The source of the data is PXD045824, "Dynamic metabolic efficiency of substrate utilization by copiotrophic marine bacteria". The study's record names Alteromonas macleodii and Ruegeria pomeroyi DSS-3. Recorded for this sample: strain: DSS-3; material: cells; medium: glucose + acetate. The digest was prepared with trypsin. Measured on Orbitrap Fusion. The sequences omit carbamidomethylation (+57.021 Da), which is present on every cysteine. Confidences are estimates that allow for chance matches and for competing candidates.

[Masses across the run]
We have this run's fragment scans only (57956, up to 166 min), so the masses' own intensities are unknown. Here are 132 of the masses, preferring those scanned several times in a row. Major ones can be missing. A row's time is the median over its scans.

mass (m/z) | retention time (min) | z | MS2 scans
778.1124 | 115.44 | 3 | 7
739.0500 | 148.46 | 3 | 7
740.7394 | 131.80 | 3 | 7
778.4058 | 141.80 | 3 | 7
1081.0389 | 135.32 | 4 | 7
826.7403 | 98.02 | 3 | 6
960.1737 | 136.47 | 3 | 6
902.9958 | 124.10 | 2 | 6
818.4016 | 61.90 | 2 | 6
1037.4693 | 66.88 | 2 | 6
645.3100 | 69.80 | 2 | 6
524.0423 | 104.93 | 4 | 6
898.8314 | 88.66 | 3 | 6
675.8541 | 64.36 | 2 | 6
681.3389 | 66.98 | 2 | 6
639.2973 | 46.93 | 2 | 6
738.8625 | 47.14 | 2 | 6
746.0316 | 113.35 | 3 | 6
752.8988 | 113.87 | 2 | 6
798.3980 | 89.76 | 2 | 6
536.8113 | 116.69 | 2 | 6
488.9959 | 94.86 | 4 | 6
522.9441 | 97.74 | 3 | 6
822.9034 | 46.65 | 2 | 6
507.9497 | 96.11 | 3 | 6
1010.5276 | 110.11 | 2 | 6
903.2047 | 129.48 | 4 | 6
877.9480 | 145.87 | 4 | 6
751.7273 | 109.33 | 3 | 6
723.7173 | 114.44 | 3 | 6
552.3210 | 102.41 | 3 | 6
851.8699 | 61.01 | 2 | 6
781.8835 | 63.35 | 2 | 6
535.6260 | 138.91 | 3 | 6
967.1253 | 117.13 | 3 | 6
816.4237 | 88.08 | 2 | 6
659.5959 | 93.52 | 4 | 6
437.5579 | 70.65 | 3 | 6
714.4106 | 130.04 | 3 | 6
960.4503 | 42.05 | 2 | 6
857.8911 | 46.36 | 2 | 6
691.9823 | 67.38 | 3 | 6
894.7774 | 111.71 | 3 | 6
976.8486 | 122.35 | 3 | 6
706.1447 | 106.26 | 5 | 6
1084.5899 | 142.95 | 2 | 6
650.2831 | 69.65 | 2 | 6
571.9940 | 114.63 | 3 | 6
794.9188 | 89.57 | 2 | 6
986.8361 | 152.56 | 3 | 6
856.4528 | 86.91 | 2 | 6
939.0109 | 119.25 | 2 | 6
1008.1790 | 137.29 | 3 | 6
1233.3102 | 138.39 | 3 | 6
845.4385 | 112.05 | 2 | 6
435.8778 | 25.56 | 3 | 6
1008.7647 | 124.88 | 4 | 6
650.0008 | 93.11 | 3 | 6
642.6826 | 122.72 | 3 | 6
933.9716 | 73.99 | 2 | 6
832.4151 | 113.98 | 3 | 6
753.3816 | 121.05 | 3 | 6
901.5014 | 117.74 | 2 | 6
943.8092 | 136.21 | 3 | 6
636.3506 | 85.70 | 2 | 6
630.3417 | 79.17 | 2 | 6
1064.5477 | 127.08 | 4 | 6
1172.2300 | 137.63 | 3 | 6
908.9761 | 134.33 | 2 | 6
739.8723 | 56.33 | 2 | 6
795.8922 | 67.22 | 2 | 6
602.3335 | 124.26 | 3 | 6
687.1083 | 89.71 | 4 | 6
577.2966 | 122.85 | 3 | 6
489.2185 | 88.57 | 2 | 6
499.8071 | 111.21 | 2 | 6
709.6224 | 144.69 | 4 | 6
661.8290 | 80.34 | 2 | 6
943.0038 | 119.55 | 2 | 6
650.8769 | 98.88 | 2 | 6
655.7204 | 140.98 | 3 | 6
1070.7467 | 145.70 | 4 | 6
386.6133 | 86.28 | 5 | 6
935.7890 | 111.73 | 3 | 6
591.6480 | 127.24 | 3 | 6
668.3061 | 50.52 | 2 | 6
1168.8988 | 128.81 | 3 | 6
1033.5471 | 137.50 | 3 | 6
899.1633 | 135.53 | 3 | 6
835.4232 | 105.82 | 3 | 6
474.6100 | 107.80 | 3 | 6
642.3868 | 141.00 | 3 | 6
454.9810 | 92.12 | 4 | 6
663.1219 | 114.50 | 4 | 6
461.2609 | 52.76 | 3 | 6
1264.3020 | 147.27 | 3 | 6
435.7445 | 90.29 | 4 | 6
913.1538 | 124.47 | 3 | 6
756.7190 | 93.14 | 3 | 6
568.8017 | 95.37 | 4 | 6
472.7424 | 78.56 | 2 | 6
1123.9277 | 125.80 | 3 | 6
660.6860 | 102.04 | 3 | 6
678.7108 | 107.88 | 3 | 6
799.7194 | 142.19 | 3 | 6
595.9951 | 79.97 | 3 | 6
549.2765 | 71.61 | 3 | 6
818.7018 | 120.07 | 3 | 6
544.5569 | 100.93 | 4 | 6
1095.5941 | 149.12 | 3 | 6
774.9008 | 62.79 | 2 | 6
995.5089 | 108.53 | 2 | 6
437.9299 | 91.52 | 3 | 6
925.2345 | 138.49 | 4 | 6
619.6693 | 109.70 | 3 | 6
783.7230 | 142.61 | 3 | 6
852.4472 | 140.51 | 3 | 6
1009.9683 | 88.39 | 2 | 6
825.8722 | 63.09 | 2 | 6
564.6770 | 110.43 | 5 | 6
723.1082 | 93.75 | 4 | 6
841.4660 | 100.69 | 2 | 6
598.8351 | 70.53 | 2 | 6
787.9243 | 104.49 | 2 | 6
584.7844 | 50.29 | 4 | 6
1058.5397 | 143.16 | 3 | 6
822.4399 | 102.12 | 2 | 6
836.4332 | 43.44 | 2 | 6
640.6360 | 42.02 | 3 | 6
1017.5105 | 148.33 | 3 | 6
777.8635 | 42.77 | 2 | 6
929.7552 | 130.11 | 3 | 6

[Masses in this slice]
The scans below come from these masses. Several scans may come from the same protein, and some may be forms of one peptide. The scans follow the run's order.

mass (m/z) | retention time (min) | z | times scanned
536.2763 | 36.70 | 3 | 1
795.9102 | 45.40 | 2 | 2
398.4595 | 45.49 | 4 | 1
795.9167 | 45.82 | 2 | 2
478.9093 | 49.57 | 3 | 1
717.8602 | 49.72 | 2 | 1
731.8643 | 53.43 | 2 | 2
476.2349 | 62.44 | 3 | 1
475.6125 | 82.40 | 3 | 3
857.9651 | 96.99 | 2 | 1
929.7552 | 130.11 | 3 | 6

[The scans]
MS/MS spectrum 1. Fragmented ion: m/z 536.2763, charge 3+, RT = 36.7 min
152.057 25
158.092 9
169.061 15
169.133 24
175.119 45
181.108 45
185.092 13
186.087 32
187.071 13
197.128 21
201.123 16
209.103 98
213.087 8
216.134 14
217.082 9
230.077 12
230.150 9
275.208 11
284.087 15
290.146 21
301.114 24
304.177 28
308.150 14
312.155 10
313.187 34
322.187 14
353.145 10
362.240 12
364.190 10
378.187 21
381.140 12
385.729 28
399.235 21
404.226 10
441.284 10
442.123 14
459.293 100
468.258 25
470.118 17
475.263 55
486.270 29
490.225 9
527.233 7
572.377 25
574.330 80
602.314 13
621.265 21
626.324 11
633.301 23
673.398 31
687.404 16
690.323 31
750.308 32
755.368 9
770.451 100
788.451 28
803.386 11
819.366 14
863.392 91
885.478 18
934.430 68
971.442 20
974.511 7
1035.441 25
Fragment ions:
275.208 → y2
362.240 → y3
459.293 → y4
230.150 → y4^2+
572.377 → y5
687.404 → y6
788.451 → y7
974.511 → y9
399.235 → b3
486.270 → b4
633.301 → b5
690.323 → b6
819.366 → b7
1035.441 → b9
441.284 → y4-H2O
468.258 → b4-H2O
308.150 → b5-H2O^2+
626.324 → b6-CH4SO
755.368 → b7-CH4SO
971.442 → b9-CH4SO
313.187 → internal PSK
Match: RLESM(+15.99)GETDIPSKK
Posterior probability: 99%
Source protein: Transcriptional repressor NrdR (nrdR, Q5LSL4)
Another precursor seems to contribute: HAIEMAEDR (2+), giving y1 175.119, b2 209.103, y2 290.146, b3 322.187, y4 490.225, y5 621.265, y6 750.308, y7 863.392, y8 934.430

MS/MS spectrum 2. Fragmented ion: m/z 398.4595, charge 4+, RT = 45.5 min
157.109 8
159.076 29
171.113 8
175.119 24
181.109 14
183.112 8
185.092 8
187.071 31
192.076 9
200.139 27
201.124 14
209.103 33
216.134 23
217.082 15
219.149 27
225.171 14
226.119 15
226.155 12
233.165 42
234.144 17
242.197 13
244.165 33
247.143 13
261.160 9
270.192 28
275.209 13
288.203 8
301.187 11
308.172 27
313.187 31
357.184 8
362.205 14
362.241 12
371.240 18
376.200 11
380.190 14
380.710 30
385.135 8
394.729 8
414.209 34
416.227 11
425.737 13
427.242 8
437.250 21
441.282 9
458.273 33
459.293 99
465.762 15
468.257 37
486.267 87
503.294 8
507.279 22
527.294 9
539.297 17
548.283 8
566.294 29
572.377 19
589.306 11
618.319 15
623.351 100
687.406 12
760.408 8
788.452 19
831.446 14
Relative to scan 1, this peptide measures about 16.00 Da lighter. The peaks in common include scan 1's b4, y2, y3, y4, y5, y6 and y7.
Fragment ions:
275.209 → y2
362.241 → y3
459.293 → y4
572.377 → y5
687.406 → y6
788.452 → y7
394.729 → y7^2+
270.192 → b2
486.267 → b4
441.282 → y4-H2O
468.257 → b4-H2O
242.197 → a2
371.240 → a3
458.273 → a4
313.187 → internal PSK
Match: RLESMGETDIPSKK
Posterior probability: 99%
Source protein: Transcriptional repressor NrdR (nrdR, Q5LSL4)
Another precursor seems to contribute: LFVAHPQPGPK (3+), giving y2 244.165, b2 261.160, y3 301.187, y6 623.351, y7 760.408, y8 831.446

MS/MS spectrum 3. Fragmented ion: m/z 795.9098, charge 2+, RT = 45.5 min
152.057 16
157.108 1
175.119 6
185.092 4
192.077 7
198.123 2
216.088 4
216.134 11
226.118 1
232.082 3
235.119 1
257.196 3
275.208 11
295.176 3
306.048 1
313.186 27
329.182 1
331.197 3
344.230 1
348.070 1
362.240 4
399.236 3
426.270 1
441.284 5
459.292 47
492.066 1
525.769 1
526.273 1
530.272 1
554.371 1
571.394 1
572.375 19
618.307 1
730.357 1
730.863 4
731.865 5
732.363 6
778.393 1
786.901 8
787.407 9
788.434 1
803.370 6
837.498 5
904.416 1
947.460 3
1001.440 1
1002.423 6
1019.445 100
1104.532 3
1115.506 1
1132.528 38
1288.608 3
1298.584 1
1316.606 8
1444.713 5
The same neutral mass as scan 2, in a different charge state and at about the same time. The peaks in common include scan 2's y2, y3, y4 and y5.
Fragment ions:
275.208 → y2
362.240 → y3
459.292 → y4
572.375 → y5
399.236 → b3
803.370 → b7
904.416 → b8
1019.445 → b9
1132.528 → b10
1316.606 → b12
1444.713 → b13
257.196 → y2-H2O
344.230 → y3-H2O
441.284 → y4-H2O
554.371 → y5-H2O
1001.440 → b9-H2O
1002.423 → b9-NH3
1115.506 → b10-NH3
1104.532 → a10
786.901 → parent-H2O^2+
185.092 → internal PS
198.123 → internal SK-H2O
216.134 → internal SK
295.176 → internal PSK-H2O
313.186 → internal PSK
426.270 → internal IPSK
787.407 → parent-H2O^2+ M+1
Match: RLESMGETDIPSKK
Posterior probability: 99%
Source protein: Transcriptional repressor NrdR (nrdR, Q5LSL4)

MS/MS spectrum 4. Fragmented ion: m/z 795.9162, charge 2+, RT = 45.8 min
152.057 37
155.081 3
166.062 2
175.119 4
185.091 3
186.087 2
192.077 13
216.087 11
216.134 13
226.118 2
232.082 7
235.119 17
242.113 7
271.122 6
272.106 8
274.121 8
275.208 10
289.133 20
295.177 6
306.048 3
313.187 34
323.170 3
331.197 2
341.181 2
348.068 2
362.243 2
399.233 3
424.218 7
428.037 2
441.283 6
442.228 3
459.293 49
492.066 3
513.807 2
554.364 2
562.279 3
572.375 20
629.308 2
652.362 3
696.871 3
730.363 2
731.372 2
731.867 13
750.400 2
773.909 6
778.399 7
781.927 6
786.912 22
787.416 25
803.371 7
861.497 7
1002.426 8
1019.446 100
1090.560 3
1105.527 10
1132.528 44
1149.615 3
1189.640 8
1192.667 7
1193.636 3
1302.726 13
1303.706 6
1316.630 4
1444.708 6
The same neutral mass as scan 2, at another charge and at about the same time. Recurring here: scan 2's y2, y3, y4 and y5.
Fragment ions:
275.208 → y2
362.243 → y3
459.293 → y4
572.375 → y5
399.233 → b3
803.371 → b7
1019.446 → b9
1132.528 → b10
1444.708 → b13
441.283 → y4-H2O
554.364 → y5-H2O
1002.426 → b9-NH3
786.912 → parent-H2O^2+
185.091 → internal PS
216.134 → internal SK
295.177 → internal PSK-H2O
313.187 → internal PSK
787.416 → parent-H2O^2+ M+1
Match: RLESMGETDIPSKK
Posterior probability: 90%
Source protein: Transcriptional repressor NrdR (nrdR, Q5LSL4)

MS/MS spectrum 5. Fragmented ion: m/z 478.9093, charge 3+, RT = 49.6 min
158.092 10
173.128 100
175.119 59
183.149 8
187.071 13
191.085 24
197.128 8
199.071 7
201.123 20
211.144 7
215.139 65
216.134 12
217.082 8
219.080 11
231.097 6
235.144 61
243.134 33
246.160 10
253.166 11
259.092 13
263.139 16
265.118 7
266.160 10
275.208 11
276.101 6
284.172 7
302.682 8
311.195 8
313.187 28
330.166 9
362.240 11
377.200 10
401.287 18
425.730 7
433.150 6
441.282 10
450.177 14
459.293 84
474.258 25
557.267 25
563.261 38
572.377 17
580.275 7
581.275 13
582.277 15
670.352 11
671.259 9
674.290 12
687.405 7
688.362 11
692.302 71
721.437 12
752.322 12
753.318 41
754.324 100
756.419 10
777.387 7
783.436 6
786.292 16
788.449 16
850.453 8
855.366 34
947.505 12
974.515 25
Compared with scan 3, this peptide measures about 156.10 Da lighter. The peaks in common include scan 3's y2, y3, y4 and y5. Moved by the same mass: that scan's b3 to 243.134 (b2 here).
Fragment ions:
275.208 → y2
362.240 → y3
459.293 → y4
572.377 → y5
687.405 → y6
788.449 → y7
974.515 → y9
243.134 → b2
330.166 → b3
441.282 → y4-H2O
215.139 → a2
276.101 → internal SMG
313.187 → internal PSK
Match: LESMGETDIPSKK
Posterior probability: 99%
Source protein: Transcriptional repressor NrdR (nrdR, Q5LSL4)
Another precursor seems to contribute: LRDGDLLR (2+), giving y1 175.119, y3 401.287, b5 557.267, b6 670.352, y6 688.362, b7 783.436

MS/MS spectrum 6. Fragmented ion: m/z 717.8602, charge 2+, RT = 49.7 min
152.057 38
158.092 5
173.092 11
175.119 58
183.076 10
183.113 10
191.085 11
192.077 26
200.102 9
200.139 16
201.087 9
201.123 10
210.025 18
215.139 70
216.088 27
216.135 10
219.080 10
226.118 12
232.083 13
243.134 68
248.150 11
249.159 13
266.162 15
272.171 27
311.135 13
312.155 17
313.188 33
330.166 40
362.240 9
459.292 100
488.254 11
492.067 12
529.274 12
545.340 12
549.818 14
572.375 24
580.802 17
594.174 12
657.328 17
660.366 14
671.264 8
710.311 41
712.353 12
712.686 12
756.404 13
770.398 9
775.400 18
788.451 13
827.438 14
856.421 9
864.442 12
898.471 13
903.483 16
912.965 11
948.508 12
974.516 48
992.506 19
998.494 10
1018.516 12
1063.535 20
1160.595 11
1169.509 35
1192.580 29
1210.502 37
The same neutral mass as scan 5, at another charge and at about the same time. The peaks in common include scan 5's b2, b3, y3, y4, y5, y7 and y9.
Fragment ions:
362.240 → y3
459.292 → y4
572.375 → y5
788.451 → y7
974.516 → y9
1192.580 → y11
243.134 → b2
330.166 → b3
312.155 → b3-H2O
215.139 → a2
313.188 → internal PSK
Match: LESMGETDIPSKK
Posterior probability: 99%
Source protein: Transcriptional repressor NrdR (nrdR, Q5LSL4)
Another precursor seems to contribute: EAQLGDREVHDKDDLVASR (3+), giving y1 175.119, b2 201.087, y5 545.340, y6 660.366, y8 903.483, b9 998.494, y9 1018.516

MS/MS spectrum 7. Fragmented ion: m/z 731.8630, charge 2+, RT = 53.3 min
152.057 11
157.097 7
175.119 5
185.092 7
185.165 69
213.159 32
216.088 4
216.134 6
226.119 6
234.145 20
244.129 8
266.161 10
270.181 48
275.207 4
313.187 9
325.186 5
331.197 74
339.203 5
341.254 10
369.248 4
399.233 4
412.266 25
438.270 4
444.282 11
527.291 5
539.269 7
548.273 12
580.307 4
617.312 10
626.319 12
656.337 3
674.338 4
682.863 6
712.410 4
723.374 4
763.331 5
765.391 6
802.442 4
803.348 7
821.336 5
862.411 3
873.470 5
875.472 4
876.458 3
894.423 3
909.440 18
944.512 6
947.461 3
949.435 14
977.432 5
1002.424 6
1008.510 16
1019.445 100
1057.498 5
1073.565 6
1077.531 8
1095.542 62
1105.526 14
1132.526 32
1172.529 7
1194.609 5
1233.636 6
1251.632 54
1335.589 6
Compared with scan 3, this peptide measures about 128.09 Da lighter. The peaks in common include that scan's b3, b9 and b10. Moved by the same mass: scan 3's y3 to 234.145 (y2 here), y4 to 331.197 (y3 here), y5 to 444.282 (y4 here).
Fragment ions:
234.145 → y2
331.197 → y3
444.282 → y4
399.233 → b3
617.312 → b5
674.338 → b6
1019.445 → b9
1132.526 → b10
216.134 → y2-H2O
313.187 → y3-H2O
1002.424 → b9-NH3
Match: RLESMGETDIPSK
Posterior probability: 99%
Source protein: Transcriptional repressor NrdR (nrdR, Q5LSL4)

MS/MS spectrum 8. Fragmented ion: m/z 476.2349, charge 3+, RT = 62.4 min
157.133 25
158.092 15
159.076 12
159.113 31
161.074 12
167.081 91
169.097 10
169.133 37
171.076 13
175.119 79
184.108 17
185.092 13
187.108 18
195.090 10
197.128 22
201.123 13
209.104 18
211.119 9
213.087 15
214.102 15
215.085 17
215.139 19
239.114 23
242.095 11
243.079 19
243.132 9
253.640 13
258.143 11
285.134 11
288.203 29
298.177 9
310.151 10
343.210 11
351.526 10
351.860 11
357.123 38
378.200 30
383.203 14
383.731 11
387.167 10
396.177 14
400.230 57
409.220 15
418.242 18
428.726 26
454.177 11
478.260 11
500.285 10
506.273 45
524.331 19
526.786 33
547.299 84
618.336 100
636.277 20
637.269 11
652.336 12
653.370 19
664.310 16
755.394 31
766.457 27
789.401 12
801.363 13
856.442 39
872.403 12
Fragment ions:
175.119 → y1
343.210 → y3
400.230 → y4
547.299 → y5
618.336 → y6
755.394 → y7
378.200 → y7^2+
856.442 → y8
428.726 → y8^2+
478.260 → y9^2+
526.786 → y10^2+
351.526 → y10^3+
158.092 → y1-NH3
383.203 → y4-NH3
242.095 → b2-H2O
243.079 → b2-NH3
357.123 → b3-H2O
454.177 → b4-H2O
396.177 → b7-H2O^2+
169.097 → internal PA
169.133 → internal PV-CO
185.092 → internal DP-CO
197.128 → internal PV
201.123 → internal VT
209.104 → internal HA
211.119 → internal TH-CO
213.087 → internal DP
239.114 → internal TH
298.177 → internal PVT
310.151 → internal THA
409.220 → internal VTHA
506.273 → internal PVTHA
351.860 → y10^3+ M+1
Match: QMDPVTHAFGPAR
Posterior probability: 99%
Source protein: ABC transporter, periplasmic substrate-binding protein, putative (SPO1552, Q5LT62)

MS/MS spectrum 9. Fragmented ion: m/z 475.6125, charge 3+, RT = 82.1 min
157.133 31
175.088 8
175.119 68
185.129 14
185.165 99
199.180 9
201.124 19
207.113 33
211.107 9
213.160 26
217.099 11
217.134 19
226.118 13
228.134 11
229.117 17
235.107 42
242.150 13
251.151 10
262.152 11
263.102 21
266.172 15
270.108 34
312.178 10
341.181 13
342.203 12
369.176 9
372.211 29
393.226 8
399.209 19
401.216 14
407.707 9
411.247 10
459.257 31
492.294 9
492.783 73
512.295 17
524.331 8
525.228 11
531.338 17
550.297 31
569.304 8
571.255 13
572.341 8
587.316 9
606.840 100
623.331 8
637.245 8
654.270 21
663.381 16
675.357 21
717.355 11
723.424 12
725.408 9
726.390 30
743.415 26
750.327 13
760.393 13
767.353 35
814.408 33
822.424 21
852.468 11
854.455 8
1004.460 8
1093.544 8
Fragment ions: none made
Match: unknown
Seems to contain ions of: MADMLEAHEDHMVFAR (4+), giving y1 175.119, y3 393.226, y4 492.294, y5 623.331, y6 760.393, y8 1004.460

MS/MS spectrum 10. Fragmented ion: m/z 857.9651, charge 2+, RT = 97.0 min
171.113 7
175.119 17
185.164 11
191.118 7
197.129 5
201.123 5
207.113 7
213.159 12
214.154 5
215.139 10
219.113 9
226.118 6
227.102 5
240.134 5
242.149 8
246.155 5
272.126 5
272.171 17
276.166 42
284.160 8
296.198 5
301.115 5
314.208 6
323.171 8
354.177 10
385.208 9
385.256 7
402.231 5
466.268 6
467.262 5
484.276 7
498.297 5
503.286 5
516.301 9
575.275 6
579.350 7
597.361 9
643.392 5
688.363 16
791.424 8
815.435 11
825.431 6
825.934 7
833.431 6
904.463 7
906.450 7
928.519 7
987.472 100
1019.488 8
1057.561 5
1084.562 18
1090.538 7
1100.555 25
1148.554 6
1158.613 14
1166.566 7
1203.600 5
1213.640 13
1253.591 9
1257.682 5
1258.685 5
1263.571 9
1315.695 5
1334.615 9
Fragment ions:
175.119 → y1
276.166 → y2
575.275 → y5
688.363 → y6
987.472 → y9
1100.555 → y10
1213.640 → y11
213.159 → b2
314.208 → b3
296.198 → b3-H2O
484.276 → b5-H2O
597.361 → b6-H2O
185.164 → a2
197.129 → internal LT-H2O
201.123 → internal LS
215.139 → internal LT
Match: VLTSTLLPSDLSPDTR
Posterior probability: 99%
Source protein: ABC transporter, periplasmic substrate-binding protein, putative (SPO1552, Q5LT62)

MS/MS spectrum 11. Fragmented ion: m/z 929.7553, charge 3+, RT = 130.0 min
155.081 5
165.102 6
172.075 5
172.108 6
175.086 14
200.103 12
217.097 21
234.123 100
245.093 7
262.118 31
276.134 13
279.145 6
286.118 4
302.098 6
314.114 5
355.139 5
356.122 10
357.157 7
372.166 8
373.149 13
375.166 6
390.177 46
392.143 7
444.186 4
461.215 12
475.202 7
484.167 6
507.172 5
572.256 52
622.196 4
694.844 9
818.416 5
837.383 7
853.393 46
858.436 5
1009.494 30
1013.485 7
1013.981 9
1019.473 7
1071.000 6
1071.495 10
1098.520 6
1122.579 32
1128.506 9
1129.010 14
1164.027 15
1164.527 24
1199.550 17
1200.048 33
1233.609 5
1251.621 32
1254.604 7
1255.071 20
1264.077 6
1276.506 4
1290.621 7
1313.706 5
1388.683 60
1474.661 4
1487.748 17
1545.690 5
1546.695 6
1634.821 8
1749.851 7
Fragment ions:
475.202 → y4
572.256 → y5
853.393 → y8
1009.494 → y9
1122.579 → y10
1251.621 → y11
1388.683 → y12
694.844 → y12^2+
1487.748 → y13
1634.821 → y14
1749.851 → y15
1013.485 → y17^2+
1071.000 → y18^2+
1128.506 → y19^2+
1164.027 → y20^2+
1199.550 → y21^2+
262.118 → b2
390.177 → b3
461.215 → b4
1233.609 → y11-H2O
1255.071 → y22-NH3^2+
245.093 → b2-NH3
372.166 → b3-H2O
373.149 → b3-NH3
444.186 → b4-NH3
234.123 → a2
172.108 → internal QA-CO
200.103 → internal QA
276.134 → internal FQ
302.098 → internal ADD
392.143 → internal DFE
507.172 → internal DDFE
1013.981 → y17^2+ M+1
1071.495 → y18^2+ M+1
1129.010 → y19^2+ M+1
1164.527 → y20^2+ M+1
1200.048 → y21^2+ M+1
Match: NFQAADDFEDFVHELRPPSPPTEE
Posterior probability: 99%
Source protein: Transcriptional repressor NrdR (nrdR, Q5LSL4)

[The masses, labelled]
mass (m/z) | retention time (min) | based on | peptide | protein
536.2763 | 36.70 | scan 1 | RLESM(+15.99)GETDIPSKK | nrdR
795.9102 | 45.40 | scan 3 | RLESMGETDIPSKK | nrdR
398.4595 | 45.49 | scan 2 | RLESMGETDIPSKK | nrdR
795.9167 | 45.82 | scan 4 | RLESMGETDIPSKK | nrdR
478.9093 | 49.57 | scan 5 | LESMGETDIPSKK | nrdR
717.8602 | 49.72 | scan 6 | LESMGETDIPSKK | nrdR
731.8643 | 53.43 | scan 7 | RLESMGETDIPSK | nrdR
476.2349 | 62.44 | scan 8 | QMDPVTHAFGPAR | ABC transporter, periplasmic substrate-binding protein, putative (Q5LT62)
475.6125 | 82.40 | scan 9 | unassigned | -
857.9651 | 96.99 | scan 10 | VLTSTLLPSDLSPDTR | ABC transporter, periplasmic substrate-binding protein, putative (Q5LT62)
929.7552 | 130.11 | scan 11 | NFQAADDFEDFVHELRPPSPPTEE | nrdR

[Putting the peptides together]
- Scans 1, 2, 3, 4, 5, 6, 7 and 11: 4 peptides of Transcriptional repressor NrdR (nrdR, Q5LSL4). These scans cover residues 94-107 and 133-156 of its 156 residues.
- Scans 8 and 10: 2 peptides of ABC transporter, periplasmic substrate-binding protein, putative (SPO1552, Q5LT62). These scans cover residues 133-148 and 355-367 of its 444 residues.